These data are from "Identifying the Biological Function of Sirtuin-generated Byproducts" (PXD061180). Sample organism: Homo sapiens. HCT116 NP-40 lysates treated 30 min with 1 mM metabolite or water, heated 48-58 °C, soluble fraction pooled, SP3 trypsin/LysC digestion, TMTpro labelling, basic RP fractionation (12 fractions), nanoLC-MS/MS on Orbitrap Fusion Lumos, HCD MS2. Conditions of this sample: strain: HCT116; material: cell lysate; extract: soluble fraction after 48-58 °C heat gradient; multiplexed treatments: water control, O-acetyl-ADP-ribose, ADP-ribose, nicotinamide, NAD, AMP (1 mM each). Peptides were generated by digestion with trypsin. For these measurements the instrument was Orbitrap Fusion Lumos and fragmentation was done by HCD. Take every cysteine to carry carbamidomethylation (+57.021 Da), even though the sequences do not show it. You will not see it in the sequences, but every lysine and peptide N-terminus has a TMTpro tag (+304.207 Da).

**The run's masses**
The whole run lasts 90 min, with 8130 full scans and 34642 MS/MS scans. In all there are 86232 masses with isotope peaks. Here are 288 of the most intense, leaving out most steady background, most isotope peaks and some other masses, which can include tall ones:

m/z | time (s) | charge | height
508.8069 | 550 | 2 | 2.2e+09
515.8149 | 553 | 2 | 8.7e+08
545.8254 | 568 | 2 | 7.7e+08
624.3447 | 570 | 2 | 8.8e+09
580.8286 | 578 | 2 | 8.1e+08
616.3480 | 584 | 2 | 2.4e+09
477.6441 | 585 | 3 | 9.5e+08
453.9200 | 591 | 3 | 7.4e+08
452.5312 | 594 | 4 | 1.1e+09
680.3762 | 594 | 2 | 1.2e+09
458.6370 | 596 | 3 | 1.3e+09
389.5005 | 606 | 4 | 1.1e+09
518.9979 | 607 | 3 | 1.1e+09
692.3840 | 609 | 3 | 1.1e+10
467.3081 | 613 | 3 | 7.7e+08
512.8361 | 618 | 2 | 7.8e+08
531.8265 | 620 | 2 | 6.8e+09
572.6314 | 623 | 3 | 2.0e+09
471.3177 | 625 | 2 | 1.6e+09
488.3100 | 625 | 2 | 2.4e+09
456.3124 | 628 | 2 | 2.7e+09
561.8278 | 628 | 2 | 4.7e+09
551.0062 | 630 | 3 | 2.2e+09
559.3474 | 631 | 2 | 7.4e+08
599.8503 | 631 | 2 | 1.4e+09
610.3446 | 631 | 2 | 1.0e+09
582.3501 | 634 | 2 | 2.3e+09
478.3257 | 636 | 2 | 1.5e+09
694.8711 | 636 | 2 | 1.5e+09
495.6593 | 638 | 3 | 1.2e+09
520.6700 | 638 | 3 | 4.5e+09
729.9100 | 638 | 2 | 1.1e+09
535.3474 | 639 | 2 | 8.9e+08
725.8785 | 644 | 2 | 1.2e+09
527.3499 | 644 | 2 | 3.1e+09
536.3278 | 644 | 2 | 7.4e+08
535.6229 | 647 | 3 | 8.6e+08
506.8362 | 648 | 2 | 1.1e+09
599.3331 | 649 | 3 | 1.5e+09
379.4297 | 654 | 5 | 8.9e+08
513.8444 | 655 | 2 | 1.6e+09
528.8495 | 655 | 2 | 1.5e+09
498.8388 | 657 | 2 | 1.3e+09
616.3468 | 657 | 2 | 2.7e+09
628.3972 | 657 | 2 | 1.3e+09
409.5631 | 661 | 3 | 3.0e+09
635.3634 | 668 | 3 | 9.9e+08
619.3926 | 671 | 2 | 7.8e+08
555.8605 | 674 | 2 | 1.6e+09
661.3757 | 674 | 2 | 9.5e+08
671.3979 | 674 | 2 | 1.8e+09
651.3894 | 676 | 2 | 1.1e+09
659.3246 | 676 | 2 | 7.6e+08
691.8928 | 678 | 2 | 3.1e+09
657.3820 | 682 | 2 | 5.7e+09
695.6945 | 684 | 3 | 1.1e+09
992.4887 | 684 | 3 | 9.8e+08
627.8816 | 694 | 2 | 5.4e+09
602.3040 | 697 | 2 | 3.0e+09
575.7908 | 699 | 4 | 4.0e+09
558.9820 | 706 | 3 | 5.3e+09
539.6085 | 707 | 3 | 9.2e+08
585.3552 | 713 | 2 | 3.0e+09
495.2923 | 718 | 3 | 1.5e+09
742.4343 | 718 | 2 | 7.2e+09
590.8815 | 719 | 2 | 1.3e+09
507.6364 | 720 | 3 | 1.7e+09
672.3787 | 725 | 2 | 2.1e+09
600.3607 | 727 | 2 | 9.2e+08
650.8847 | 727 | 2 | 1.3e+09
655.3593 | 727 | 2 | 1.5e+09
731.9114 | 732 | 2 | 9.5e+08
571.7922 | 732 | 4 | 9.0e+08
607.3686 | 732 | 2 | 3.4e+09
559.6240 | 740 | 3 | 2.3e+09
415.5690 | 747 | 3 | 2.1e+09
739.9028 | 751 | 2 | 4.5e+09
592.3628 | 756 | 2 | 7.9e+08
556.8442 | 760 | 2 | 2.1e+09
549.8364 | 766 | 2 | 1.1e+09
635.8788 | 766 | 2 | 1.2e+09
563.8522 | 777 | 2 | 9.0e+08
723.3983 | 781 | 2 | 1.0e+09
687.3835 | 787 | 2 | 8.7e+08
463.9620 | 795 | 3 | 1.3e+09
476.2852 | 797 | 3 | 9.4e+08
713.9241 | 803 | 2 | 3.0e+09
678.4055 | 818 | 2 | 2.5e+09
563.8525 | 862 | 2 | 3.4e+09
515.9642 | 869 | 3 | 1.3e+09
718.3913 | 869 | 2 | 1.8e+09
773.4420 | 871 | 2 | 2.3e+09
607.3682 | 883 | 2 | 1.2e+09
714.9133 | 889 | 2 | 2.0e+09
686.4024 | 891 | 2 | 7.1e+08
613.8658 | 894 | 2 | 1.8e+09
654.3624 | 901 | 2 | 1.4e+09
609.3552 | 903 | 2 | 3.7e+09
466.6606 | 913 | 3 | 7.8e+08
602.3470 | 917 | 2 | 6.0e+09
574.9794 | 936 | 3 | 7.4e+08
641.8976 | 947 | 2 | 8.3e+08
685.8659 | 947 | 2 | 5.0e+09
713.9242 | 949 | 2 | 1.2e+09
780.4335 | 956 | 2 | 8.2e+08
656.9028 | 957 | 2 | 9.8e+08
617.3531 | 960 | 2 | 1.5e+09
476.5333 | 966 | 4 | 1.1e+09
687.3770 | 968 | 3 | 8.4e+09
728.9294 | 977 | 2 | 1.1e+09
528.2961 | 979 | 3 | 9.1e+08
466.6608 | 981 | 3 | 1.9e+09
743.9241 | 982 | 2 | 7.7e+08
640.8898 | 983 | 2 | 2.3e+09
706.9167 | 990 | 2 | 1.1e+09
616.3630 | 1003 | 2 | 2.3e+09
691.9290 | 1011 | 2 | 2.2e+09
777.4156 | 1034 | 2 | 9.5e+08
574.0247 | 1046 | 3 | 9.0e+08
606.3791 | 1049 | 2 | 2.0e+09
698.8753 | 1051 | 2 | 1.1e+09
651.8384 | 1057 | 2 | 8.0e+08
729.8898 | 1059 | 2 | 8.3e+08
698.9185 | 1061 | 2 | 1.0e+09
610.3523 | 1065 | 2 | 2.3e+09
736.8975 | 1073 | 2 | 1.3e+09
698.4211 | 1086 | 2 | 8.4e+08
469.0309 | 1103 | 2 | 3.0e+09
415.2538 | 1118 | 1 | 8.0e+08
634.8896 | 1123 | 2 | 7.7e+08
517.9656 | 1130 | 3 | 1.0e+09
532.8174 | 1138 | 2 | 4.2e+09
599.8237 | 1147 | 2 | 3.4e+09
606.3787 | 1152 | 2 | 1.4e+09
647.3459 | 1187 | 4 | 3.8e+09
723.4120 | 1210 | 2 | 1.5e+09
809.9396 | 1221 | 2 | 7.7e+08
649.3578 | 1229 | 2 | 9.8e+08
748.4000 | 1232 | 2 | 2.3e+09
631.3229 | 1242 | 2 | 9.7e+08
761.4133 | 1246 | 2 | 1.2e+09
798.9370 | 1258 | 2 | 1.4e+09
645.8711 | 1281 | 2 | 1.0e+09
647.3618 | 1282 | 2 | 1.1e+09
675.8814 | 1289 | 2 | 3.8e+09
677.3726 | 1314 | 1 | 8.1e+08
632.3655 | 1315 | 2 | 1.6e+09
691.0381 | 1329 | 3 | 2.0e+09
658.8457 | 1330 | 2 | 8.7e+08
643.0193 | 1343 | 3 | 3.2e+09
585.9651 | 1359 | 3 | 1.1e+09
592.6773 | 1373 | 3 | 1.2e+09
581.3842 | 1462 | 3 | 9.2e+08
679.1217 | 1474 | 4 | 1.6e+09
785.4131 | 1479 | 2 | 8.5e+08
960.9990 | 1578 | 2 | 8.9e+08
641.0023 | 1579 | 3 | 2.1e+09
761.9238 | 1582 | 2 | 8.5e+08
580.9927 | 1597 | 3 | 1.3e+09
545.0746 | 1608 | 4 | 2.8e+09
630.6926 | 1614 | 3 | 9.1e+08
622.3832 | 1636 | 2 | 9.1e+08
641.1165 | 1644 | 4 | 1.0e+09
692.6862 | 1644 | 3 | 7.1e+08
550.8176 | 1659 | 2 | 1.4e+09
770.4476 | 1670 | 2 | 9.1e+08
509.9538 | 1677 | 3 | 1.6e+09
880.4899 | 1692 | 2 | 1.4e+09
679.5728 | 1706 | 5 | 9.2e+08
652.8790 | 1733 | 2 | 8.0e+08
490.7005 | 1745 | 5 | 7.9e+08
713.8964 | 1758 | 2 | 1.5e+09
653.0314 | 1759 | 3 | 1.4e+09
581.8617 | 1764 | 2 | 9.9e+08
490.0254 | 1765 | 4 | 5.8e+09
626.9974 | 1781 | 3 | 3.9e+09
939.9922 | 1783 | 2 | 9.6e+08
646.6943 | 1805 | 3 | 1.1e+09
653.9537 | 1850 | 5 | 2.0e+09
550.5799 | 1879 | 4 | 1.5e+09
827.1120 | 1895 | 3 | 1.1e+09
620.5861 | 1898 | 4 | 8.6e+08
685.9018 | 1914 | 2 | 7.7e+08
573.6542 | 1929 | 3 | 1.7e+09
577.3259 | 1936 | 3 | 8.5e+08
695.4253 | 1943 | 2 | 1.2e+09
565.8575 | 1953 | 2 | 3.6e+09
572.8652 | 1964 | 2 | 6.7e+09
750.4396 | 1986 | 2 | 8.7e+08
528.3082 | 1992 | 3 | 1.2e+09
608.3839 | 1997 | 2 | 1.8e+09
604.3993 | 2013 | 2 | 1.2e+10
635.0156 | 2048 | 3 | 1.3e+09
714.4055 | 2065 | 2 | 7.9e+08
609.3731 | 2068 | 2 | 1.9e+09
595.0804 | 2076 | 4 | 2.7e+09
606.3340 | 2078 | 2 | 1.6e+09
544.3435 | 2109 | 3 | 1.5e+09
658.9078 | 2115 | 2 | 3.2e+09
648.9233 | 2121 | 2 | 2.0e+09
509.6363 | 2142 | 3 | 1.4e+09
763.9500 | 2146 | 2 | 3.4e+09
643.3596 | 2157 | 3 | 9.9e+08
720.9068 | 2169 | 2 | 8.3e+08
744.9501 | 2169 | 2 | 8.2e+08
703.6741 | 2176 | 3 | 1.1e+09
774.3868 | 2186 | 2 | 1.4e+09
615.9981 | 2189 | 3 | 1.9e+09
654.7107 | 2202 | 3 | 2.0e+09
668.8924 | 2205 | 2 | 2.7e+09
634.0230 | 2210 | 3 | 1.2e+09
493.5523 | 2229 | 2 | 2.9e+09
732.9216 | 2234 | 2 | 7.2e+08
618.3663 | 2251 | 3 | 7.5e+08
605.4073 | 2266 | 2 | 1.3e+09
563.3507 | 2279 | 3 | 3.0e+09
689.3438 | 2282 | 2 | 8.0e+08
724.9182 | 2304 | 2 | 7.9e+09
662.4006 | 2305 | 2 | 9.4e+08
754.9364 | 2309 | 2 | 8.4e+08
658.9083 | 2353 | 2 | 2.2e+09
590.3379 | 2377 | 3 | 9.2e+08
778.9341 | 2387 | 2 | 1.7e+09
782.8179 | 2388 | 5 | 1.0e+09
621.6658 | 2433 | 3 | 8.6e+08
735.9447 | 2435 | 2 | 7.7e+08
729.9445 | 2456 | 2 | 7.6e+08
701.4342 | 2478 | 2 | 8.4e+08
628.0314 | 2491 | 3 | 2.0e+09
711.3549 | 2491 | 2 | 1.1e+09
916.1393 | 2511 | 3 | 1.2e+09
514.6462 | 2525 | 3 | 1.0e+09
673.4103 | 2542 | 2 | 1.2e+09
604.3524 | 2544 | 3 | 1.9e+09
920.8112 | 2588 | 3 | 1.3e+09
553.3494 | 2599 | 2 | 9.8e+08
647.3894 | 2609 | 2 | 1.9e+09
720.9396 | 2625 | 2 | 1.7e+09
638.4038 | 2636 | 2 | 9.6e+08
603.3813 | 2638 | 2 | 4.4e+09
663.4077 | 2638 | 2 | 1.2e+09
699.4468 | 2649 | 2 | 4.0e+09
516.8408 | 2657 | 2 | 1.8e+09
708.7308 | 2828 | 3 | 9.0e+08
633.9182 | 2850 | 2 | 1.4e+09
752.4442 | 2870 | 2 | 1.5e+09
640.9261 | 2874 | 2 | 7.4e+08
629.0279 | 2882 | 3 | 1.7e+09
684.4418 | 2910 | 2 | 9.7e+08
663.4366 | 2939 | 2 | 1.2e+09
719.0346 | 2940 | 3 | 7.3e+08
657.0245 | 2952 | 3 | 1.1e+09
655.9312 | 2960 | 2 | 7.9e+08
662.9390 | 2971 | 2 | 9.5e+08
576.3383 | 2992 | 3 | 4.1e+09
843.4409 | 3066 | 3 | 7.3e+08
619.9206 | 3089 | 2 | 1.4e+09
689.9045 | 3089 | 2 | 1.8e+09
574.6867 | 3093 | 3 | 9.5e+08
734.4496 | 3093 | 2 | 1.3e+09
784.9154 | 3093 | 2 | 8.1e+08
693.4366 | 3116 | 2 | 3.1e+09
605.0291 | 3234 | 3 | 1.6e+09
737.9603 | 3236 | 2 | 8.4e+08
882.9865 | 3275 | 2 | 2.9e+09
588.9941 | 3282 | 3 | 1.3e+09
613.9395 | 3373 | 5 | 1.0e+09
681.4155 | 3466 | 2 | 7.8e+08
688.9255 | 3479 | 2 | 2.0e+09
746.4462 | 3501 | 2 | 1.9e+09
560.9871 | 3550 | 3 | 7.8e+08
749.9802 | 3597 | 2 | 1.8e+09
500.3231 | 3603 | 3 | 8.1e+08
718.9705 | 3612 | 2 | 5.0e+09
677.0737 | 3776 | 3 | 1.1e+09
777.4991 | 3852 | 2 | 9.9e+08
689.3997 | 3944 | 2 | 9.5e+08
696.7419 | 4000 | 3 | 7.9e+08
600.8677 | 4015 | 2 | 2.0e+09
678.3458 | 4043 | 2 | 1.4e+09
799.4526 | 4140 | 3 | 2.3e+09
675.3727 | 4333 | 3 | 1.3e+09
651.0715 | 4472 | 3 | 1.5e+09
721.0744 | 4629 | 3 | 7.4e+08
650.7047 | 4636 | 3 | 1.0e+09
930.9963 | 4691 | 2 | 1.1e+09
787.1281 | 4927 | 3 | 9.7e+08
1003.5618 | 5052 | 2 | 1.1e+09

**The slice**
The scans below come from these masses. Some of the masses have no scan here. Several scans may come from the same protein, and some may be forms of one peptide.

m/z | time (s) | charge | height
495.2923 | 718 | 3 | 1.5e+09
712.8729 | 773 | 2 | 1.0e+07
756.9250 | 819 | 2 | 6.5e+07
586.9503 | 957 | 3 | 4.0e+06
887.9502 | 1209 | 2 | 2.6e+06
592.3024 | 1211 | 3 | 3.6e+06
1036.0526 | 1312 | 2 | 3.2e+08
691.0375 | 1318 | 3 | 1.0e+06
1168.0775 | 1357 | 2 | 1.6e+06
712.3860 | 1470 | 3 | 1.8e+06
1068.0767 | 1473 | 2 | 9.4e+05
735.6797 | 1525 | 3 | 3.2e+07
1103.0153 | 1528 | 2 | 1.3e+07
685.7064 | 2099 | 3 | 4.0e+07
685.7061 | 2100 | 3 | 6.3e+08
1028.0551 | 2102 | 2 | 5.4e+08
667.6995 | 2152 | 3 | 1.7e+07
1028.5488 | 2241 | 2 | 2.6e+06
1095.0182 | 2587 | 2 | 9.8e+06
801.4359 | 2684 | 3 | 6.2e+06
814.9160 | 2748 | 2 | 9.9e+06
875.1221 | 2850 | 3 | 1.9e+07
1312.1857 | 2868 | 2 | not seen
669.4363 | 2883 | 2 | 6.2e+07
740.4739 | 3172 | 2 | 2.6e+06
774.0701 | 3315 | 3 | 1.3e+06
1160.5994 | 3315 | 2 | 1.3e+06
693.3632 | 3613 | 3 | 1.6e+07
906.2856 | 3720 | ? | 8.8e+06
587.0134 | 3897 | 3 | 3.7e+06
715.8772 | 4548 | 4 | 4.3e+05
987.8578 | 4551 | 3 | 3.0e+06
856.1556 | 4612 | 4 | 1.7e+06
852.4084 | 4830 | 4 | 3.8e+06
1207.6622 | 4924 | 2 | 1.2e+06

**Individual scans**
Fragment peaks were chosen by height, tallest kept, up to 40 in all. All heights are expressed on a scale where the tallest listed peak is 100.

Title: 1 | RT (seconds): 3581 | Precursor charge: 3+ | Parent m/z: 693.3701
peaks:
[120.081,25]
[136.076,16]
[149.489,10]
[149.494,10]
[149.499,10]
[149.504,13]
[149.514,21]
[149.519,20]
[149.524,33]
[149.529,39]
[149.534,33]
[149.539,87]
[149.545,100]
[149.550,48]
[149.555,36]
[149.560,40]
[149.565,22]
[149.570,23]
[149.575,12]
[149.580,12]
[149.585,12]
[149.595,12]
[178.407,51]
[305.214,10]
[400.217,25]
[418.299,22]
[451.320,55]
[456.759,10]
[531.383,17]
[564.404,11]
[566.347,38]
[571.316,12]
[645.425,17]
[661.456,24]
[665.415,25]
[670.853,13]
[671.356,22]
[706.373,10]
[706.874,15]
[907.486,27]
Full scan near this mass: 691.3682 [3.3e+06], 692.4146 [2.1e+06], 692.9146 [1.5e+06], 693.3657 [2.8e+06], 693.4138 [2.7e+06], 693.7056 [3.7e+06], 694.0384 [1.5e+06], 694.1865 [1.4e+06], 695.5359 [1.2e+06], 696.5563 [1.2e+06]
Ion assignments: y1 +K at 451.32 | y2 +D at 566.35 | y3 +V at 665.42 | b1 +I at 418.30 | b2 +L at 531.38 | b3 +N at 645.43 | b5 +M[Oxidation]D at 907.49 | imm. F at 120.08 | tag ion at 305.21
Interpretation: ILNM[Oxidation]DFETEVDK [confident, 99%]
From: Probable ATP-dependent RNA helicase DDX47 (DDX47, Q9H0S4)

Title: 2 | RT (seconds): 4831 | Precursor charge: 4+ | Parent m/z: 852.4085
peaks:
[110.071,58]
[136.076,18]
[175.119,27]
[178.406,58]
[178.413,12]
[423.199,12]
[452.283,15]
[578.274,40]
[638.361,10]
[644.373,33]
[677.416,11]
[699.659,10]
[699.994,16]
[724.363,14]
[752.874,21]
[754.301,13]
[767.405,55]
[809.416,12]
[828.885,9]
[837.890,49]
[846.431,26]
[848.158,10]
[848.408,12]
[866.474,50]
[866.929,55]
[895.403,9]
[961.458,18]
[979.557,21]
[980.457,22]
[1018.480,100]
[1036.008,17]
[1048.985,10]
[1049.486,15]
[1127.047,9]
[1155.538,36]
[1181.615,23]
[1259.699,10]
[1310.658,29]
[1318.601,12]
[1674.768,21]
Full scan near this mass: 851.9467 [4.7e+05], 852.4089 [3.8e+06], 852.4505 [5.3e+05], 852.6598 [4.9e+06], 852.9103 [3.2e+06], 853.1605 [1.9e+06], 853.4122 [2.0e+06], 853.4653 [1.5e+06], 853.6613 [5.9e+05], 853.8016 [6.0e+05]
Ion assignments: y1 +R at 175.12 | y5 at 644.37 | y7 +SD at 846.43 | y8 +D at 961.46 | y9 +G at 1018.48 | y10 +H at 1155.54 | y10²⁺ at 578.27 | y11 +Y at 1318.60 | y15 at 1674.77 | y15²⁺ at 837.89 | y16²⁺ +D at 895.40 | y18²⁺ +GI at 980.46 | y19²⁺ +H at 1048.99 | y19³⁺ at 699.66 | b1 +F at 452.28 | b2 +W at 638.36 | b3 +E at 767.41 | b4 +V at 866.47 | b5 +I at 979.56 | b7 +SD at 1181.62 | b8 +E at 1310.66 | b9²⁺ +H at 724.36 | b10²⁺ +G at 752.87 | b11²⁺ +I at 809.42 | b12²⁺ +D at 866.93 | y15-H2O²⁺ at 828.89 | b16-H2O²⁺ at 1036.01 | p-NH3⁴⁺ at 848.16 | internal-HGID at 423.20 | imm. H at 110.07 | imm. Y at 136.08 | y19³⁺ 13C at 699.99 | p-NH3⁴⁺ 13C at 848.41 | y19²⁺ 13C at 1049.49
Interpretation: FWEVISDEHGIDPTGTYHGDSDLQLDR [confident, 99%]
From: Tubulin beta chain (TUBB, P07437)

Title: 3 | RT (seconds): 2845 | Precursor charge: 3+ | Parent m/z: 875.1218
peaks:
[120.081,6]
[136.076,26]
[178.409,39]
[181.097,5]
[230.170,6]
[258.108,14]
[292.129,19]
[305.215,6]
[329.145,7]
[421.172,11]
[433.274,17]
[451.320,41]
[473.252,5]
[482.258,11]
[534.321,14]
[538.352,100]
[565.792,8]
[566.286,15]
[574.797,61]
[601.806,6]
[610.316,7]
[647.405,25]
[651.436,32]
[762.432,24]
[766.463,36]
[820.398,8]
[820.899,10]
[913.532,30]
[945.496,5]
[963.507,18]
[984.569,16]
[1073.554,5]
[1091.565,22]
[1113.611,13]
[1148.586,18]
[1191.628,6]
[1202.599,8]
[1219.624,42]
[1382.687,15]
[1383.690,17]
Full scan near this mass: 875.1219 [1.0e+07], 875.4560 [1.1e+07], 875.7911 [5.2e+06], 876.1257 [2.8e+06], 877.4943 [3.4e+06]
Ion assignments: y1 +K at 451.32 | y2 +S at 538.35 | y3 +I at 651.44 | y4 +D at 766.46 | y5 +F at 913.53 | y6 +A at 984.57 | y7 +E at 1113.61 | b1 +Q at 433.27 | b2 +T at 534.32 | b3 +I at 647.41 | b4 +D at 762.43 | b6 +NS at 963.51 | b7 +Q at 1091.57 | b8 +G at 1148.59 | b9 +A at 1219.62 | b10 +Y at 1382.69 | b6-H2O at 945.50 | b7-H2O at 1073.55 | b9-NH3 at 1202.60 | a9 at 1191.63 | internal-QE at 258.11 | internal-YQ at 292.13 | internal-QEA at 329.15 | internal-YQE at 421.17 | imm. F at 120.08 | imm. Y at 136.08 | tag ion at 305.22 | b10 13C at 1383.69
Interpretation: QTIDNSQGAYQEAFDISK [confident, 99%]
From: 14-3-3 protein theta (YWHAQ, P27348)

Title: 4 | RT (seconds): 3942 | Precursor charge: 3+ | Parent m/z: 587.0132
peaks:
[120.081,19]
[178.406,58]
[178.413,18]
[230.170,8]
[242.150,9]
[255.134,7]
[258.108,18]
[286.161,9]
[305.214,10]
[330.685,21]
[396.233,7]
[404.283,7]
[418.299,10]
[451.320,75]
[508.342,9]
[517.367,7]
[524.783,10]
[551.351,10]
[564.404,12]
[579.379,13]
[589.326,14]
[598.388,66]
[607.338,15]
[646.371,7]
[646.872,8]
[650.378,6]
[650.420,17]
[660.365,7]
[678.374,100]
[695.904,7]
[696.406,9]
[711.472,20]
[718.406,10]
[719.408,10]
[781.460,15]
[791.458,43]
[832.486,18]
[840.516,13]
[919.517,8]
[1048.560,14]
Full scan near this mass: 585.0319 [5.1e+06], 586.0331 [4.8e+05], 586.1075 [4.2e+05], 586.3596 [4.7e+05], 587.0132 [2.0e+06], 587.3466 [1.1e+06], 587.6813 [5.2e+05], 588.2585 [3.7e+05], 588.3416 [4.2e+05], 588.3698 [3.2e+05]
Ion assignments: y1 +K at 451.32 | y2 +F at 598.39 | y3 +L at 711.47 | y4 +E at 840.52 | b3 +NST at 607.34 | b4 +A at 678.37 | b5 +I at 791.46 | b6 +Q at 919.52 | b7 +E at 1048.56 | b3-H2O at 589.33 | b4-H2O at 660.37 | a4 at 650.38 | internal-IQ at 242.15 | internal-QE at 258.11 | imm. F at 120.08 | tag ion at 305.21
Interpretation: NSTAIQELFK [confident, 99%]
From: Tubulin beta chain (TUBB, P07437) (or a close relative)

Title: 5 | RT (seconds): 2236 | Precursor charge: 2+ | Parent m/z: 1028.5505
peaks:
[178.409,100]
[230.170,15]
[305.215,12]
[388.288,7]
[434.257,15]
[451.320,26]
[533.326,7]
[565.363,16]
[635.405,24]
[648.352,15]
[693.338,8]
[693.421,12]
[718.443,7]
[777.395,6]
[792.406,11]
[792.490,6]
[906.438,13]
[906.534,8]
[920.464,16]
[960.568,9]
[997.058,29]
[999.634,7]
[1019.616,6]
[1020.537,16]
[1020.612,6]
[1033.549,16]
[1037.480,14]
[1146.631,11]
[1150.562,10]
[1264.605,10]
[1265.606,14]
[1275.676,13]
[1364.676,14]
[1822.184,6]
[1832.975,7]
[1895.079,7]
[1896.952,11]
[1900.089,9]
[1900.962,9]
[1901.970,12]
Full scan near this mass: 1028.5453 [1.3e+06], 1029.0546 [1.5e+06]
Ion assignments: y1 +K at 451.32 | y2 +N at 565.36 | y3 +Q at 693.42 | y4 +V at 792.49 | y5 +N at 906.53 | y6 +L at 1019.62 | b1 +E at 434.26 | b2 +V at 533.33 | b3 +D at 648.35 | b4 +E at 777.40 | b5 +Q[Deamidated] at 906.44 | b6 +M at 1037.48 | b7 +L at 1150.56 | b8 +N at 1264.61 | tag ion at 305.22 | y6 13C at 1020.61 | b8 13C at 1265.61
Interpretation: EVDEQ[Deamidated]MLNVQNK [confident, 99%]
From: Tubulin beta chain (TUBB, P07437) (or a close relative)

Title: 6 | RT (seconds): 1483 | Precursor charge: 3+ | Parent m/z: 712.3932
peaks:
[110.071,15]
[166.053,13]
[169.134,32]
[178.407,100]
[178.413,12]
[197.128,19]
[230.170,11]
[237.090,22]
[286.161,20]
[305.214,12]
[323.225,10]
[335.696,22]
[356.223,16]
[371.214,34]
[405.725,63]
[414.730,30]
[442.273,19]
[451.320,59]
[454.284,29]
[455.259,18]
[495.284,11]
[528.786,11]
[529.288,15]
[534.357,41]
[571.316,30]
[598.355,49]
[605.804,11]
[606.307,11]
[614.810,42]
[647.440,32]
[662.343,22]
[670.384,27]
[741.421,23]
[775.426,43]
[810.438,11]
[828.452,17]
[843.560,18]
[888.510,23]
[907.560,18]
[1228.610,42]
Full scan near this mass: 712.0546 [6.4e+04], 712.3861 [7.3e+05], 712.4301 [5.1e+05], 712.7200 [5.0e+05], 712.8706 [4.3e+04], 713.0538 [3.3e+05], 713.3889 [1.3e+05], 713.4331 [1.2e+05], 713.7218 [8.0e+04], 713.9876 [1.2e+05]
Ion assignments: y1 +K at 451.32 | y2 +M[Oxidation] at 598.36 | y3²⁺ +I at 356.22 | y5 +PV at 907.56 | y5²⁺ at 454.28 | b1 +H at 442.27 | b2 +E at 571.32 | b2²⁺ at 286.16 | b3 +V at 670.38 | b3²⁺ at 335.70 | b4 +A at 741.42 | b4²⁺ at 371.21 | b5 +S at 828.45 | b5²⁺ at 414.73 | b7²⁺ +VE at 528.79 | b9 +GD at 1228.61 | b9²⁺ at 614.81 | y2-CH4SO at 534.36 | y3-CH4SO at 647.44 | y5-CH4SO at 843.56 | b5-H2O at 810.44 | b5-H2O²⁺ at 405.73 | b6-H2O²⁺ at 455.26 | b9-H2O²⁺ at 605.80 | internal-PV-CO at 169.13 | internal-PV at 197.13 | imm. H at 110.07 | tag ion at 305.21 | b9-H2O²⁺ 13C at 606.31
Interpretation: HEVASVEGDPVIM[Oxidation]K [confident, 99%]
From: Nondiscriminating glutamyl-tRNA synthetase EARS2, mitochondrial (EARS2, Q5JPH6)

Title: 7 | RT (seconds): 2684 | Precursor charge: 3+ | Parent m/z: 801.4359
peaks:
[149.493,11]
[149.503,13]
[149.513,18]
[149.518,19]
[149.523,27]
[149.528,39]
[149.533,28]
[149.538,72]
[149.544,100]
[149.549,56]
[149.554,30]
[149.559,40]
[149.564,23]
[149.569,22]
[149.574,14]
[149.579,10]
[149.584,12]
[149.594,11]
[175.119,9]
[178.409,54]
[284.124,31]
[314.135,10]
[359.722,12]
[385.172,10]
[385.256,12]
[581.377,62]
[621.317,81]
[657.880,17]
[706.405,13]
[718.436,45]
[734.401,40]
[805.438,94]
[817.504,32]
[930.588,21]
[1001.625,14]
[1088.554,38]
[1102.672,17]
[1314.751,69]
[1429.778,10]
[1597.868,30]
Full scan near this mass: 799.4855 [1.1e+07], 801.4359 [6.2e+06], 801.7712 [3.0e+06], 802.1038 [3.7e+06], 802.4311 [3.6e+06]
Ion assignments: y1 +R at 175.12 | y3 +PI at 385.26 | y5 +PV at 581.38 | y6 +H at 718.44 | y6²⁺ at 359.72 | y7 +V at 817.50 | y8 +I at 930.59 | y9 +A at 1001.63 | y10 +T at 1102.67 | y12 +PD at 1314.75 | y12²⁺ at 657.88 | y13 +D at 1429.78 | y15 +PA at 1597.87 | b3 +DSN at 621.32 | b4 +I at 734.40 | b5 +A at 805.44 | b8 +PAD at 1088.55 | a4 at 706.41 | internal-PAD at 284.12 | internal-PDT at 314.14 | internal-PDTA at 385.17
Interpretation: DSNIAPADPDTAIVHPVPIR [confident, 99%]
From: RalBP1-associated Eps domain-containing protein 1 (REPS1, Q96D71)

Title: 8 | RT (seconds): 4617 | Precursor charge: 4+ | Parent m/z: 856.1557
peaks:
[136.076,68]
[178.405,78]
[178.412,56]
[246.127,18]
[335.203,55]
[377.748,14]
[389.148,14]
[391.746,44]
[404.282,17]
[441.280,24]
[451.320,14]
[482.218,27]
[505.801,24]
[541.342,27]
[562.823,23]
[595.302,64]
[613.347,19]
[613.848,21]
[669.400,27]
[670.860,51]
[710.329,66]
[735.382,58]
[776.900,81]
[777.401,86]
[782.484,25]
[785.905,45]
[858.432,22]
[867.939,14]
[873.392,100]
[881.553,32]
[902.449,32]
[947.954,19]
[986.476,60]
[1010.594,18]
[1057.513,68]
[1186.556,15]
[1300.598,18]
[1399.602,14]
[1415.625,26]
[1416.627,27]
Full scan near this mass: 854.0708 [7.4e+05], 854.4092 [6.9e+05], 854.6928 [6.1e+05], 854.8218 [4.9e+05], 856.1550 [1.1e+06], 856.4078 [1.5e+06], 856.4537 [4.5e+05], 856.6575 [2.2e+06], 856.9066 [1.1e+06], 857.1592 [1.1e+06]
Ion assignments: y3 +CFR at 482.22 | y4 +I at 595.30 | y5 +D at 710.33 | y6 +Y at 873.39 | y7 +L at 986.48 | y8 +A at 1057.51 | y9 +E at 1186.56 | y10 +N at 1300.60 | y11 +D at 1415.63 | b1 +V at 404.28 | b2 +H at 541.34 | b3 +Q at 669.40 | b3²⁺ at 335.20 | b4 +L at 782.48 | b4²⁺ at 391.75 | b5 +V at 881.55 | b5²⁺ at 441.28 | b6 +E at 1010.59 | b6²⁺ at 505.80 | b7²⁺ +N at 562.82 | b8²⁺ +T at 613.35 | b9²⁺ +D at 670.86 | b10²⁺ +E at 735.38 | b11²⁺ +T at 785.91 | b11-H2O²⁺ at 776.90 | b12-H2O²⁺ at 858.43 | internal-CID at 389.15 | imm. Y at 136.08 | b8²⁺ 13C at 613.85 | b11-H2O²⁺ 13C at 777.40 | y11 13C at 1416.63
Interpretation: VHQLVENTDETYCIDNEALYDICFR [confident, 99%]
From: Tubulin beta chain (TUBB, P07437) (or a close relative)

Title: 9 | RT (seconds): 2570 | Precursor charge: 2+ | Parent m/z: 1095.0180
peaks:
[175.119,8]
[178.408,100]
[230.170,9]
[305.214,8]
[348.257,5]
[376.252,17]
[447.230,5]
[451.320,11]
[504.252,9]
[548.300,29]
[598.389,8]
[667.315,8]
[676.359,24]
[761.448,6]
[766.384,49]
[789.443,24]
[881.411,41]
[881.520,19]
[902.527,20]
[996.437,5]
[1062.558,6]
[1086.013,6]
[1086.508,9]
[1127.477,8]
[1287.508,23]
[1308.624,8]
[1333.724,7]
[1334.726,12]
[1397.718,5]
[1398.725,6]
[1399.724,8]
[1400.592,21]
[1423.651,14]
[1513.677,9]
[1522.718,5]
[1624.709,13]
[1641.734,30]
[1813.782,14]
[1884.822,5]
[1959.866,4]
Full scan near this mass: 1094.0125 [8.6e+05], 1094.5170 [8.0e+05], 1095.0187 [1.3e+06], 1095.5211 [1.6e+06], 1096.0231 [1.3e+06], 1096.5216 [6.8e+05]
Ion assignments: y1 +R at 175.12 | y4 +GTN at 447.23 | y5 +G at 504.25 | y6 +Y at 667.32 | y7 +V at 766.38 | y8 +D at 881.41 | y9 +D at 996.44 | y10 +M at 1127.48 | y11 +C at 1287.51 | y12 +I at 1400.59 | y13 +I at 1513.68 | y14 +Q at 1641.73 | y16 +GD at 1813.78 | b1 +A at 376.25 | b3 +GD at 548.30 | b4 +Q at 676.36 | b5 +I at 789.44 | b6 +I at 902.53 | b7 +C at 1062.56 | b9 +MD at 1308.62 | b10 +D at 1423.65 | b11 +V at 1522.72 | y14-NH3 at 1624.71 | a1 at 348.26 | a5 at 761.45 | p-H2O²⁺ at 1086.01 | p-NH3²⁺ at 1086.51 | tag ion at 305.21
Interpretation: AGDQIICMDDVYGGTNR [confident, 99%]
From: Cystathionine gamma-lyase (CTH, P32929)

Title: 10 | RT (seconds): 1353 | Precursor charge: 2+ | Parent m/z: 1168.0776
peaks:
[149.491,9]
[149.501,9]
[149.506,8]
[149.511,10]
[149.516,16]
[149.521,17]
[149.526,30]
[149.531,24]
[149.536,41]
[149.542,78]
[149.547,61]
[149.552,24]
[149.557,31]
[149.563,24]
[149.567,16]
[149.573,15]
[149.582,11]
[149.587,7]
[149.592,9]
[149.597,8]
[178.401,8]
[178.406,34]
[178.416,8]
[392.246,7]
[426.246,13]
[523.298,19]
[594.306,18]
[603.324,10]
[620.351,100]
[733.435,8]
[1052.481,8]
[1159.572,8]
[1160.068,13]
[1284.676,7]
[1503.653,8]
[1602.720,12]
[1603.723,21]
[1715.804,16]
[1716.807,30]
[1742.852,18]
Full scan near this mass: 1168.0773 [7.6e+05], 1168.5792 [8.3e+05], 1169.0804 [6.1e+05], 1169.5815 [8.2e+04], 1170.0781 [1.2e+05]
Ion assignments: y4 at 426.25 | y5 +P at 523.30 | y6 +P at 620.35 | y7 +I at 733.44 | b1 +S at 392.25 | b3 +SD at 594.31 | b7 at 1052.48 | b12 at 1503.65 | b13 +V at 1602.72 | b14 +I at 1715.80 | y6-NH3 at 603.32 | p-NH3²⁺ at 1159.57 | p-NH3²⁺ 13C at 1160.07 | b13 13C at 1603.72 | b14 13C at 1716.81
Interpretation: SSDSENQGSYSGVIPPPPGR [fairly confident, 90%]
From: RalBP1-associated Eps domain-containing protein 1 (REPS1, Q96D71)

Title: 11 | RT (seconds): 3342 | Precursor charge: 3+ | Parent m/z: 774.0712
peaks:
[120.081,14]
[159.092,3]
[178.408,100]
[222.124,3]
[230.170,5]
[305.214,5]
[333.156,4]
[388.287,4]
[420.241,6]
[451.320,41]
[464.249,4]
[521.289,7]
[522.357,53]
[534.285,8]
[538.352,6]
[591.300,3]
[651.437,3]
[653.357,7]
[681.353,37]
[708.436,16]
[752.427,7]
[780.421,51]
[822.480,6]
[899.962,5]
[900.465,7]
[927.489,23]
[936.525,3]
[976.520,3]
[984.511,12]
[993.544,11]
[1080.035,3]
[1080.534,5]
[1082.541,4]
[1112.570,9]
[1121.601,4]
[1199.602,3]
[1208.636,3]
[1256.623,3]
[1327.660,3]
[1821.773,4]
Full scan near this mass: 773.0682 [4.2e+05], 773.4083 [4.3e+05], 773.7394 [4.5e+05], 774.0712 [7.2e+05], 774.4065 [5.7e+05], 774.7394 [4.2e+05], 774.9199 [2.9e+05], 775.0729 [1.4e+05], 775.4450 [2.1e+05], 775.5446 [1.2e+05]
Ion assignments: y1 +K at 451.32 | y2 +A at 522.36 | y3 +W at 708.44 | y4 +N at 822.48 | y5 +N at 936.53 | y6 +G at 993.54 | y8 +GA at 1121.60 | y9 +S at 1208.64 | b1 +D at 420.24 | b2 +N at 534.29 | b3 +F at 681.35 | b4 +V at 780.42 | b5 +F at 927.49 | b6 +G at 984.51 | b7 +Q at 1112.57 | b8 +S at 1199.60 | b9 +G at 1256.62 | b10 +A at 1327.66 | y6-NH3 at 976.52 | a3 at 653.36 | a4 at 752.43 | internal-FGQ at 333.16 | imm. F at 120.08 | imm. W at 159.09 | tag ion at 305.21
Interpretation: DNFVFGQSGAGNNWAK [confident, 99%]
From: Tubulin beta chain (TUBB, P07437) (or a close relative)

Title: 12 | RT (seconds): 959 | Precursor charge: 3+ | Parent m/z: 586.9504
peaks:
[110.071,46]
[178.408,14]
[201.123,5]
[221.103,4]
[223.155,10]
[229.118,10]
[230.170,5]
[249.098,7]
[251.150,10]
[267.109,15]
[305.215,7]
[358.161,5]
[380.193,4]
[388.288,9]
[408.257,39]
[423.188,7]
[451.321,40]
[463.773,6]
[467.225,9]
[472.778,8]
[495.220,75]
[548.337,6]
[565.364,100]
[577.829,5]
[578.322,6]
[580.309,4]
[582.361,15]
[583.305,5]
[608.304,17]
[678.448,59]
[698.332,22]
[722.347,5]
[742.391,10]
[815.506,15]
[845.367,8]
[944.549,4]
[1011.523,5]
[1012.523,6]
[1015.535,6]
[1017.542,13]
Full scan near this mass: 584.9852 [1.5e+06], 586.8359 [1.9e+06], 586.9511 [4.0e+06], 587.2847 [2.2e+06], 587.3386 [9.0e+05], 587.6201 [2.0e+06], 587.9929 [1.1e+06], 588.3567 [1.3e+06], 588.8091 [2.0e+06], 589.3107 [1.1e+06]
Ion assignments: y1 +K at 451.32 | y2 +M at 582.36 | y3 +C at 742.39 | b2 +YD at 583.31 | b3 +D at 698.33 | b4 +M[Oxidation] at 845.37 | tag ion at 305.22
Interpretation: YDDM[Oxidation]ATCMK [confident, 99%]
From: 14-3-3 protein theta (YWHAQ, P27348)

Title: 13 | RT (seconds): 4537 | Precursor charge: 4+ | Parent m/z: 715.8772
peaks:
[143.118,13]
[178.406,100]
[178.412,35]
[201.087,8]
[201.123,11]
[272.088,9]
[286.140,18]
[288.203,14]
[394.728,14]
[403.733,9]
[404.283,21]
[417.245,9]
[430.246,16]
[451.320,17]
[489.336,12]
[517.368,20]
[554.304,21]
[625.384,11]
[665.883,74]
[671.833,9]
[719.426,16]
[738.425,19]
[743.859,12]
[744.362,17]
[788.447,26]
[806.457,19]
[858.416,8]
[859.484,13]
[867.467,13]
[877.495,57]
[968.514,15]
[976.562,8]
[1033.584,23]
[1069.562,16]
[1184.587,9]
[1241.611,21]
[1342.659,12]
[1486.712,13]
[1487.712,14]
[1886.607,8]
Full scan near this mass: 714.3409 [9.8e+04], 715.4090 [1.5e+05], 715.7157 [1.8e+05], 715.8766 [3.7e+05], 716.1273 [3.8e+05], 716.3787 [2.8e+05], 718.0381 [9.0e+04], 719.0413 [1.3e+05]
Ion assignments: y2 +LR at 288.20 | y3 +E at 417.25 | y4 +H at 554.30 | y6 +AL at 738.43 | y7 +E at 867.47 | y8 +T at 968.51 | y9 +T at 1069.56 | y10 +D at 1184.59 | y11 +G at 1241.61 | y12 +T at 1342.66 | y12²⁺ at 671.83 | y14 +GS at 1486.71 | y14²⁺ at 743.86 | b1 +V at 404.28 | b2 +L at 517.37 | b4 +SD at 719.43 | b5 +S at 806.46 | b6 +A at 877.50 | b7 +V at 976.56 | b8 +G at 1033.58 | b5-H2O at 788.45 | b6-H2O at 859.48 | internal-EA at 201.09 | internal-LS at 201.12 | internal-GID at 286.14 | y14²⁺ 13C at 744.36 | y14 13C at 1487.71
Interpretation: VLSDSAVGIDLGSTGDTTEALHELR [confident, 99%]
From: Coiled-coil domain-containing protein R3HCC1L (R3HCC1L, Q7Z5L2)

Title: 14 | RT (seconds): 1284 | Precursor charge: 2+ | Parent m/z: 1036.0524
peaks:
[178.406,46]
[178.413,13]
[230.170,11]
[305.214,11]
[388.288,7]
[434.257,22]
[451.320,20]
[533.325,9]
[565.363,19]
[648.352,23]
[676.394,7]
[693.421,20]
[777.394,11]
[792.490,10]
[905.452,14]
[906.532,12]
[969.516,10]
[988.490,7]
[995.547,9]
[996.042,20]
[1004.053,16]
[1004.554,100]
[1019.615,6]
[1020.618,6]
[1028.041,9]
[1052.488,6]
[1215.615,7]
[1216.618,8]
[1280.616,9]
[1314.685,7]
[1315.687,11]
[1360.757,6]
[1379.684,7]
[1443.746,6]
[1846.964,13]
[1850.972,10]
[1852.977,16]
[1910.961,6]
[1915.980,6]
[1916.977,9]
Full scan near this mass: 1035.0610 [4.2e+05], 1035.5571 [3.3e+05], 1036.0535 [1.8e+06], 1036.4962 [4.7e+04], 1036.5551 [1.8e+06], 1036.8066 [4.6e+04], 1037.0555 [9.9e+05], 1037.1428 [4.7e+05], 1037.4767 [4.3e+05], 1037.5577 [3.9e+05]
Relative to scan 5, this peptide measures about 15.00 Da heavier. Shared peaks include scan 5's b3, b4, y1, y2, y3, y4, y5 and y6. Shifted by that mass: that scan's b6 to 1052.49.
Ion assignments: y1 +K at 451.32 | y2 +N at 565.36 | y3 +Q at 693.42 | y4 +V at 792.49 | y5 +N at 906.53 | y6 +L at 1019.62 | b1 +E at 434.26 | b2 +V at 533.33 | b3 +D at 648.35 | b4 +E at 777.39 | b5 +Q at 905.45 | b6 +M[Oxidation] at 1052.49 | y3-NH3 at 676.39 | b6-CH4SO at 988.49 | b8-CH4SO at 1215.62 | b9-CH4SO at 1314.69 | p-CH4SO²⁺ at 1004.05 | tag ion at 305.21 | y6 13C at 1020.62 | b8-CH4SO 13C at 1216.62 | b9-CH4SO 13C at 1315.69
Interpretation: EVDEQM[Oxidation]LNVQNK [confident, 99%]
From: Tubulin beta chain (TUBB, P07437) (or a close relative)

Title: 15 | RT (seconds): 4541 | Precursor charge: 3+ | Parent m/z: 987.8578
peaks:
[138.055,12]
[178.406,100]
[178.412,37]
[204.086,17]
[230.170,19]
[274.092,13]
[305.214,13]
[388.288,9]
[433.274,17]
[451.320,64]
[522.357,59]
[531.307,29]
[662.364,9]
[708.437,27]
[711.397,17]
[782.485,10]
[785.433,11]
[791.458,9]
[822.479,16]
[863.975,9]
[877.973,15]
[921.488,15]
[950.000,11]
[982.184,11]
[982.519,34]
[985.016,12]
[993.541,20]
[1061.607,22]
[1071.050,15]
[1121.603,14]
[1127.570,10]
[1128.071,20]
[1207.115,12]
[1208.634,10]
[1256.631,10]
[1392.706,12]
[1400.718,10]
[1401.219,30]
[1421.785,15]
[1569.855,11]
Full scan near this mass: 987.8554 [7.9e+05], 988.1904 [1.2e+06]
Against scan 11, the neutral mass is about 641.36 Da heavier. Recurring here: scan 11's y1, y2, y3, y4, y6, y8 and y9. Shifted by that mass: that scan's b1 to 1061.61 (b6 here), b4 to 1421.79 (b9 here).
Ion assignments: y1 +K at 451.32 | y2 +A at 522.36 | y3 +W at 708.44 | y4 +N at 822.48 | y6 +GN at 993.54 | y8 +GA at 1121.60 | y9 +S at 1208.63 | b1 +Q at 433.27 | b6 at 1061.61 | b6²⁺ at 531.31 | b9 +NFV at 1421.79 | b9²⁺ at 711.40 | b15²⁺ at 985.02 | b18²⁺ +GNN at 1127.57 | y20-NH3²⁺ at 1256.63 | p-NH3³⁺ at 982.18 | tag ion at 305.21 | p-NH3³⁺ 13C at 982.52 | b18²⁺ 13C at 1128.07
Interpretation: QIFRPDNFVFGQSGAGNNWAK [confident, 99%]
From: Tubulin beta chain (TUBB, P07437) (or a close relative)

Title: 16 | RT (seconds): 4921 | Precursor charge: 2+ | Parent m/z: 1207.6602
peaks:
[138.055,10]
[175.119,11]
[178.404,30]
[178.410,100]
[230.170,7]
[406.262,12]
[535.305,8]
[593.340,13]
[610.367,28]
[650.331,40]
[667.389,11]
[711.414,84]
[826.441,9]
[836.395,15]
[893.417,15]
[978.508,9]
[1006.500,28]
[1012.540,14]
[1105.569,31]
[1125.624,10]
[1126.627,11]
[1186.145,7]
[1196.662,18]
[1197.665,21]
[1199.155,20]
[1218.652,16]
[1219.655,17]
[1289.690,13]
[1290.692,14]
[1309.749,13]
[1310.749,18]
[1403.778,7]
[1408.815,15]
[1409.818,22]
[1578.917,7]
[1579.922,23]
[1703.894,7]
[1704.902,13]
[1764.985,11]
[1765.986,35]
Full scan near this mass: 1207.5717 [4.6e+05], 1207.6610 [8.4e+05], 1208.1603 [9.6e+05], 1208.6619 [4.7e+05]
Ion assignments: y1 +R at 175.12 | y6 at 610.37 | y7 +T at 711.41 | y8 +D at 826.44 | y10 +SV at 1012.54 | y11 +L at 1125.62 | y12 +A at 1196.66 | y13 +I at 1309.75 | y14 +V at 1408.82 | y16 +GI at 1578.92 | y18 +GE at 1764.99 | b1 +T at 406.26 | b2 +E at 535.31 | b3 +D at 650.33 | b5 +GE at 836.40 | b6 +G at 893.42 | b7 +I at 1006.50 | b8 +V at 1105.57 | b9 +I at 1218.65 | b10 +A at 1289.69 | b14 at 1703.89 | y6-NH3 at 593.34 | a7 at 978.51 | p-NH3²⁺ at 1199.16 | y11 13C at 1126.63 | y12 13C at 1197.67 | b9 13C at 1219.66 | b10 13C at 1290.69 | y13 13C at 1310.75 | y14 13C at 1409.82 | b14 13C at 1704.90
Interpretation: TEDGEGIVIALSVDTPPAAVR [confident, 99%]
From: Forkhead box protein K2 (FOXK2, Q01167)

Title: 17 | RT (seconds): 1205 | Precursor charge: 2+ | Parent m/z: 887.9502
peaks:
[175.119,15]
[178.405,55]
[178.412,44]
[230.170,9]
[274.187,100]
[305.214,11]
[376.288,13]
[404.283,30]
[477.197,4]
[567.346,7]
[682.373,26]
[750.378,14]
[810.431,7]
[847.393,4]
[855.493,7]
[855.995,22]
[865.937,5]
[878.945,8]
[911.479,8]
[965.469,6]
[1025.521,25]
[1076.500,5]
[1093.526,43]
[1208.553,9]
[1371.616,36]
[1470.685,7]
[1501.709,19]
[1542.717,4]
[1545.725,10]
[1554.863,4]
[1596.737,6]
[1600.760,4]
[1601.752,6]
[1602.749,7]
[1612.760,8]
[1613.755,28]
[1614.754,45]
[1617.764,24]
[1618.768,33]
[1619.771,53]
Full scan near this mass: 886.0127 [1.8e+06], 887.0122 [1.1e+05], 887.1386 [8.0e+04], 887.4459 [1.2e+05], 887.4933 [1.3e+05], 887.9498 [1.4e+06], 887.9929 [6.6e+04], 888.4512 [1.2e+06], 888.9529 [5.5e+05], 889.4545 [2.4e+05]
Ion assignments: y1 +R at 175.12 | y2 +V at 274.19 | y6 at 750.38 | y8 +TN at 965.47 | y9 +Q at 1093.53 | y10 +D at 1208.55 | y11 +Y at 1371.62 | b1 +V at 404.28 | b2 +Y at 567.35 | b3 +D at 682.37 | b4 +Q at 810.43 | b5 +T at 911.48 | b6 +N at 1025.52 | b10 at 1501.71 | y7-NH3 at 847.39 | y9-NH3 at 1076.50 | a1 at 376.29 | p-H2O²⁺ at 878.95 | internal-PYTD at 477.20 | tag ion at 305.21
Interpretation: VYDQTNPYTDVR [confident, 99%]
From: Ubiquitin carboxyl-terminal hydrolase 24 (USP24, Q9UPU5)

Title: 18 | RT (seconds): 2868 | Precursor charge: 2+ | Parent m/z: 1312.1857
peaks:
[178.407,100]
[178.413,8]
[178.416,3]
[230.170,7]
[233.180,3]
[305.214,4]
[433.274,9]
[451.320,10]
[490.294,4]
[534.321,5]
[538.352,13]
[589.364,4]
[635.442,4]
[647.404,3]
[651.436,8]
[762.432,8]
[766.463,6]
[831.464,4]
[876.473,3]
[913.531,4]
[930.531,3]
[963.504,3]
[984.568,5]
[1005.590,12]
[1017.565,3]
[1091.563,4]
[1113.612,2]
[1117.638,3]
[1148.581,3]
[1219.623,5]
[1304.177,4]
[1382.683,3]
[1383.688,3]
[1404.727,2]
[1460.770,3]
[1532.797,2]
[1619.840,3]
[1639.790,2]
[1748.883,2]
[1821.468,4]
The same neutral mass as scan 3, at another charge and at about the same time. Shared peaks include that scan's b10, y1, y2, y3, y4, y5, y6 and y7.
Ion assignments: y1 +K at 451.32 | y2 +S at 538.35 | y3 +I at 651.44 | y4 +D at 766.46 | y5 +F at 913.53 | y6 +A at 984.57 | y7 +E at 1113.61 | y9 +YQ at 1404.73 | y11 +GA at 1532.80 | b1 +Q at 433.27 | b2 +T at 534.32 | b3 +I at 647.40 | b4 +D at 762.43 | b5 +N at 876.47 | b6 +S at 963.50 | b7 +Q at 1091.56 | b8 +G at 1148.58 | b9 +A at 1219.62 | b10 +Y at 1382.68 | b12 +QE at 1639.79 | tag ion at 305.21 | b10 13C at 1383.69
Interpretation: QTIDNSQGAYQEAFDISK [fairly confident, 90%]
From: 14-3-3 protein theta (YWHAQ, P27348)

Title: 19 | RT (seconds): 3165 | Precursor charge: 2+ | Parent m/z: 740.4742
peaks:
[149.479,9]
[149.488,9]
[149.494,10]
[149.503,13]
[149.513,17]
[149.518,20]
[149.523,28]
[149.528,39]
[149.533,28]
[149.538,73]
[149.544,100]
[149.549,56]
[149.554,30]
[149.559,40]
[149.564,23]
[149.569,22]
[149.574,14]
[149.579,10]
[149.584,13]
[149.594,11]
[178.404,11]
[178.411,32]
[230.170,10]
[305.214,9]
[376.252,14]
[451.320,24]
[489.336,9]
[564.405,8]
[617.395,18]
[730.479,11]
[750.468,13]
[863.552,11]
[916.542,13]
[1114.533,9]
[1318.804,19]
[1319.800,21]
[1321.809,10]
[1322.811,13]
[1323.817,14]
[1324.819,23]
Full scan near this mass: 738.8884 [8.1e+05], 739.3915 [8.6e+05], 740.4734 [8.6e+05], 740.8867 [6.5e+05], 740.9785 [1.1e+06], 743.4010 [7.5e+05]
Ion assignments: y1 +K at 451.32 | y2 +L at 564.41 | y4 +GE at 750.47 | y5 +L at 863.55 | b1 +A at 376.25 | b2 +L at 489.34 | b3 +Q at 617.40 | b4 +L at 730.48 | b6 +GE at 916.54 | tag ion at 305.21
Interpretation: ALQLGELK [fairly confident, 90%]
From: Coatomer subunit beta' (COPB2, P35606)

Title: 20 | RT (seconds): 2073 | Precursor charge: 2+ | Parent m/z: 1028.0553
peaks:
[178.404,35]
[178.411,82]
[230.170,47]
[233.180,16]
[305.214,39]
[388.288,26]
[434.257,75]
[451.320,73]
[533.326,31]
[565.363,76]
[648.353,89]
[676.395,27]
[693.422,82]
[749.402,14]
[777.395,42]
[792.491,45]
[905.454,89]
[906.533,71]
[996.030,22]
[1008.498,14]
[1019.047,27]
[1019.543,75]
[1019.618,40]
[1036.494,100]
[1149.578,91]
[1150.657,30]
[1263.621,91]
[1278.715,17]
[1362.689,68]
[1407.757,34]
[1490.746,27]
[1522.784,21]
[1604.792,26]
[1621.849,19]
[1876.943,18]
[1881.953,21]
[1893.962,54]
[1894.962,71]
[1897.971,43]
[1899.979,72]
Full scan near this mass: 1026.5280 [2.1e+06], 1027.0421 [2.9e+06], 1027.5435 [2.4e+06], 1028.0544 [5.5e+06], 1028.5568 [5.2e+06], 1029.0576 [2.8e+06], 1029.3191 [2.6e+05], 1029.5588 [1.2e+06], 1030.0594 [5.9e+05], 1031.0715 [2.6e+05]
Against scan 5, the neutral mass is about 0.99 Da lighter. The peaks in common include scan 5's b3, b4, y1, y2, y3, y4, y5 and y6. Moved by the same mass: scan 5's b5 to 905.45, b6 to 1036.49, b7 to 1149.58, b8 to 1263.62.
Ion assignments: y1 +K at 451.32 | y2 +N at 565.36 | y3 +Q at 693.42 | y4 +V at 792.49 | y5 +N at 906.53 | y6 +L at 1019.62 | y7 +M at 1150.66 | y8 +Q at 1278.72 | y9 +E at 1407.76 | y10 +D at 1522.78 | y11 +V at 1621.85 | b1 +E at 434.26 | b2 +V at 533.33 | b3 +D at 648.35 | b4 +E at 777.40 | b5 +Q at 905.45 | b6 +M at 1036.49 | b7 +L at 1149.58 | b8 +N at 1263.62 | b9 +V at 1362.69 | b10 +Q at 1490.75 | b11 +N at 1604.79 | y3-NH3 at 676.40 | a4 at 749.40 | a6 at 1008.50 | p-H2O²⁺ at 1019.05 | p-NH3²⁺ at 1019.54 | tag ion at 305.21
Interpretation: EVDEQMLNVQNK [confident, 99%]
From: Tubulin beta chain (TUBB, P07437) (or a close relative)

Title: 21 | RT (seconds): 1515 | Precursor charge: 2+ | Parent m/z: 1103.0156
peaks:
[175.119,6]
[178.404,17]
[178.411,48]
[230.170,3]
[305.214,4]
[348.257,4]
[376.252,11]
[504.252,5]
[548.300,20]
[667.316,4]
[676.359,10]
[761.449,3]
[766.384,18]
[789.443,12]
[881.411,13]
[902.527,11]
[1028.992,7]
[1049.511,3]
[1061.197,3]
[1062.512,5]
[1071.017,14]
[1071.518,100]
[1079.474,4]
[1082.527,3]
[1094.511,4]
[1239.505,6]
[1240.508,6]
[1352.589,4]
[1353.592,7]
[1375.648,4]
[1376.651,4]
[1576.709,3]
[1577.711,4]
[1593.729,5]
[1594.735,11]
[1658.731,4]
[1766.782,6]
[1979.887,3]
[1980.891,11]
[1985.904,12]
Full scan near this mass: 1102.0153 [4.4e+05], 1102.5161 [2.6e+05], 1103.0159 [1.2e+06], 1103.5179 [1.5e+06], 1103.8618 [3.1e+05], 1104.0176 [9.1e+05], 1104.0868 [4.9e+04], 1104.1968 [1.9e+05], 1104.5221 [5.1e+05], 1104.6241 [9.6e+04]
Against scan 9, the neutral mass is about 16.00 Da heavier. Recurring here: that scan's b4, b5, b6, y1, y5, y6, y7 and y8.
Ion assignments: y1 +R at 175.12 | y5 at 504.25 | y6 +Y at 667.32 | y7 +V at 766.38 | y8 +D at 881.41 | b1 +A at 376.25 | b3 +GD at 548.30 | b4 +Q at 676.36 | b5 +I at 789.44 | b6 +I at 902.53 | y10-CH4SO at 1079.47 | y11-CH4SO at 1239.51 | y12-CH4SO at 1352.59 | y14-CH4SO at 1593.73 | b10-CH4SO at 1375.65 | a1 at 348.26 | a5 at 761.45 | p-CH4SO²⁺ at 1071.02 | p-NH3²⁺ at 1094.51 | tag ion at 305.21 | y11-CH4SO 13C at 1240.51 | y12-CH4SO 13C at 1353.59 | b10-CH4SO 13C at 1376.65
Interpretation: AGDQIICM[Oxidation]DDVYGGTNR [confident, 99%]
From: Cystathionine gamma-lyase (CTH, P32929)

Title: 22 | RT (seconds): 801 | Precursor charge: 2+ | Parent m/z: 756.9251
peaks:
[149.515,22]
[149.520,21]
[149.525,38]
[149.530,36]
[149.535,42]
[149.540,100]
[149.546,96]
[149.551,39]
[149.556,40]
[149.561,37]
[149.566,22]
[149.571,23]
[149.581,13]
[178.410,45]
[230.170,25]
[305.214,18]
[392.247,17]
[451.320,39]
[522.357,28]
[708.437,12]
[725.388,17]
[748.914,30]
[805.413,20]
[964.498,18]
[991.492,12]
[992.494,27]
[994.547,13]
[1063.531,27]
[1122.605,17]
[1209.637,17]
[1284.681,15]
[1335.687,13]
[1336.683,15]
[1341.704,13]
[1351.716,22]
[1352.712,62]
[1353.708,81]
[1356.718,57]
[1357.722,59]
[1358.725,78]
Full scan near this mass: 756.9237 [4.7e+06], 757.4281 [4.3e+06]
Compared with scan 11, this peptide measures about 807.36 Da lighter. Recurring here: scan 11's y1, y2 and y3. Moved by the same mass: scan 11's b8 to 392.25 (b1 here).
Ion assignments: y1 +K at 451.32 | y2 +A at 522.36 | y3 +W at 708.44 | b1 +S at 392.25 | b6 at 805.41 | b7 +W at 991.49 | tag ion at 305.21
Interpretation: SGAGNNWAK [leaning, 70%]
From: Tubulin beta chain (TUBB, P07437) (or a close relative), if the peptide is right

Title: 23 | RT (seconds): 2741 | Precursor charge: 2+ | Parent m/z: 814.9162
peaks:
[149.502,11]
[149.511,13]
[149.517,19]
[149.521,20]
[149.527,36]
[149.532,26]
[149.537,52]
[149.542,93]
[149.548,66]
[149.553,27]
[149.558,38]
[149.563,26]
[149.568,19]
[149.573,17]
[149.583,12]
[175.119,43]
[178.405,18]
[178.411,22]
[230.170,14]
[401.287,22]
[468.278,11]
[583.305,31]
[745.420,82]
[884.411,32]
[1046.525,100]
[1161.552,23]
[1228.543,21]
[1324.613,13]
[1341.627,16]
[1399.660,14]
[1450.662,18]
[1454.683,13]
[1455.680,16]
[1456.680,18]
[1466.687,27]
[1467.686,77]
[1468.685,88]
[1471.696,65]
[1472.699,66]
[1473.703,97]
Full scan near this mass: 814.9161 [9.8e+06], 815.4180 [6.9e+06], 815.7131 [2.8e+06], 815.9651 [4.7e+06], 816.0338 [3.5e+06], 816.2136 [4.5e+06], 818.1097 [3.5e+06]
Ion assignments: y1 +R at 175.12 | y3 +LI at 401.29 | y6 +NTE at 745.42 | y8 +WD at 1046.53 | y9 +D at 1161.55 | b1 +Y at 468.28 | b2 +D at 583.31 | b4 +WD at 884.41 | b7 +NTE at 1228.54 | b8 +L at 1341.63 | b8-NH3 at 1324.61
Interpretation: YDWDNTELIR [confident, 99%]
From: Coatomer subunit beta' (COPB2, P35606)

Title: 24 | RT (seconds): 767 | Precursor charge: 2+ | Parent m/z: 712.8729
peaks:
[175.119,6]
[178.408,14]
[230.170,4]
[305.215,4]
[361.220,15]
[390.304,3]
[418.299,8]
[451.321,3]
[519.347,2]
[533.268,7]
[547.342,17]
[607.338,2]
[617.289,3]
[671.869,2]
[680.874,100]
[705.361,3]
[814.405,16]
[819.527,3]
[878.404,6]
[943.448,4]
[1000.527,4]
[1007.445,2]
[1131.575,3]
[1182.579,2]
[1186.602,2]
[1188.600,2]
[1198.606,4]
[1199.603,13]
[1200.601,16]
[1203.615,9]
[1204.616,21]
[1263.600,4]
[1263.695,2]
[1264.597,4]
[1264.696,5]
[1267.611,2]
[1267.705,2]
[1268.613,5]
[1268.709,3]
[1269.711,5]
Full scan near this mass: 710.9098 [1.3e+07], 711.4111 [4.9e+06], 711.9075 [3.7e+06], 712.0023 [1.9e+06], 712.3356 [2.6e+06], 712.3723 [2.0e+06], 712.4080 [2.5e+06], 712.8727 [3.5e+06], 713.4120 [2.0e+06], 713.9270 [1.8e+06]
Ion assignments: y1 +R at 175.12 | y3 +SV at 361.22 | y8 at 878.40 | y9 +E at 1007.45 | b1 +L at 418.30 | b2 +E at 547.34 | y8-CH4SO at 814.41 | y9-CH4SO at 943.45 | b7-CH4SO at 1000.53 | a1 at 390.30 | a2 at 519.35 | p-CH4SO²⁺ at 680.87 | tag ion at 305.22
Interpretation: LEPGTM[Oxidation]DSVR [tentative, 55%]; alternatively LEP[Oxidation]GTMDSVR [doubtful, 10%]
The peaks do not settle the modification site.
From: Tubulin beta chain (TUBB, P07437) (or a close relative), if the peptide is right

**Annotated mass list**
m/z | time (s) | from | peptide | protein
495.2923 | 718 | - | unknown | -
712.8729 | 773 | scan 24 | LEPGTM[Oxidation]DSVR (uncertain) | TUBB (or a close relative), if the peptide is right
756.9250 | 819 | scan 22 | SGAGNNWAK (uncertain) | TUBB (or a close relative), if the peptide is right
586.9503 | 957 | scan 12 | YDDM[Oxidation]ATCMK | YWHAQ
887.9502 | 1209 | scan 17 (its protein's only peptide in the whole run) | VYDQTNPYTDVR | USP24 (rests on one peptide)
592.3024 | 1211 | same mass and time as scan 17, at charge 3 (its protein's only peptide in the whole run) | VYDQTNPYTDVR | USP24 (rests on one peptide)
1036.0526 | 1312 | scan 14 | EVDEQM[Oxidation]LNVQNK | TUBB (or a close relative)
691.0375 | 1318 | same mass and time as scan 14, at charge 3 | EVDEQM[Oxidation]LNVQNK | TUBB (or a close relative)
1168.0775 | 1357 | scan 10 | SSDSENQGSYSGVIPPPPGR | REPS1
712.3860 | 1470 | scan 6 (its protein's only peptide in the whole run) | HEVASVEGDPVIM[Oxidation]K | EARS2 (rests on one peptide)
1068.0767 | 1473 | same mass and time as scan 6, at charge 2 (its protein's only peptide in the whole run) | HEVASVEGDPVIM[Oxidation]K | EARS2 (rests on one peptide)
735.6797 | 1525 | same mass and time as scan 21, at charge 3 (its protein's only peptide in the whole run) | AGDQIICM[Oxidation]DDVYGGTNR | CTH (rests on one peptide)
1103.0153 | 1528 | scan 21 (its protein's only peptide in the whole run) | AGDQIICM[Oxidation]DDVYGGTNR | CTH (rests on one peptide)
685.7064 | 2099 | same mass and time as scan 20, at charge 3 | EVDEQMLNVQNK | TUBB (or a close relative)
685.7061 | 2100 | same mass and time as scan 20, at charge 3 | EVDEQMLNVQNK | TUBB (or a close relative)
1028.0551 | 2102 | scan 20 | EVDEQMLNVQNK | TUBB (or a close relative)
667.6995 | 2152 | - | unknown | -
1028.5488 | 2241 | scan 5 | EVDEQ[Deamidated]MLNVQNK | TUBB (or a close relative)
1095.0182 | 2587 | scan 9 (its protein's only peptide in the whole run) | AGDQIICMDDVYGGTNR | CTH (rests on one peptide)
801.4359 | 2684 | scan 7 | DSNIAPADPDTAIVHPVPIR | REPS1
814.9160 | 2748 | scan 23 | YDWDNTELIR | COPB2
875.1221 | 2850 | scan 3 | QTIDNSQGAYQEAFDISK | YWHAQ
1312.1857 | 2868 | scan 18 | QTIDNSQGAYQEAFDISK | YWHAQ
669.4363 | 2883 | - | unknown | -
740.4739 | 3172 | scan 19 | ALQLGELK | COPB2
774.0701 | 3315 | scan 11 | DNFVFGQSGAGNNWAK | TUBB (or a close relative)
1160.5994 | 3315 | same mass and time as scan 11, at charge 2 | DNFVFGQSGAGNNWAK | TUBB (or a close relative)
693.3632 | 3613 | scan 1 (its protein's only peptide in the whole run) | ILNM[Oxidation]DFETEVDK | DDX47 (rests on one peptide)
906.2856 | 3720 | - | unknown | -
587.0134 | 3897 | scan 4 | NSTAIQELFK | TUBB (or a close relative)
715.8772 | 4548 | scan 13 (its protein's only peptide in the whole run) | VLSDSAVGIDLGSTGDTTEALHELR | R3HCC1L (rests on one peptide)
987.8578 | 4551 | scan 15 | QIFRPDNFVFGQSGAGNNWAK | TUBB (or a close relative)
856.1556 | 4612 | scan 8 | VHQLVENTDETYCIDNEALYDICFR | TUBB (or a close relative)
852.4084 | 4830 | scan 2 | FWEVISDEHGIDPTGTYHGDSDLQLDR | TUBB
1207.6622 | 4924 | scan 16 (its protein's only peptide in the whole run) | TEDGEGIVIALSVDTPPAAVR | FOXK2 (rests on one peptide)

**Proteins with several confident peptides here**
- Scans 2, 4, 5, 8, 11, 14, 15 and 20: 6 peptides of Tubulin beta chain (TUBB, P07437). These scans cover residues 20-46, 83-103, 189-213, 325-336 and 370-379 of its 444 residues. 5 of the peptides could also come from a close relative. Scans 22 and 24 may belong here too.
- Scans 3, 12 and 18: 2 peptides of 14-3-3 protein theta (YWHAQ, P27348). These scans cover residues 19-27 and 140-157 of its 245 residues.
- Scans 7 and 10: 2 peptides of RalBP1-associated Eps domain-containing protein 1 (REPS1, Q96D71). These scans cover residues 117-136 and 438-457 of its 796 residues.
- Scans 19 and 23: 2 peptides of Coatomer subunit beta' (COPB2, P35606). These scans cover residues 450-459 and 648-655 of its 906 residues.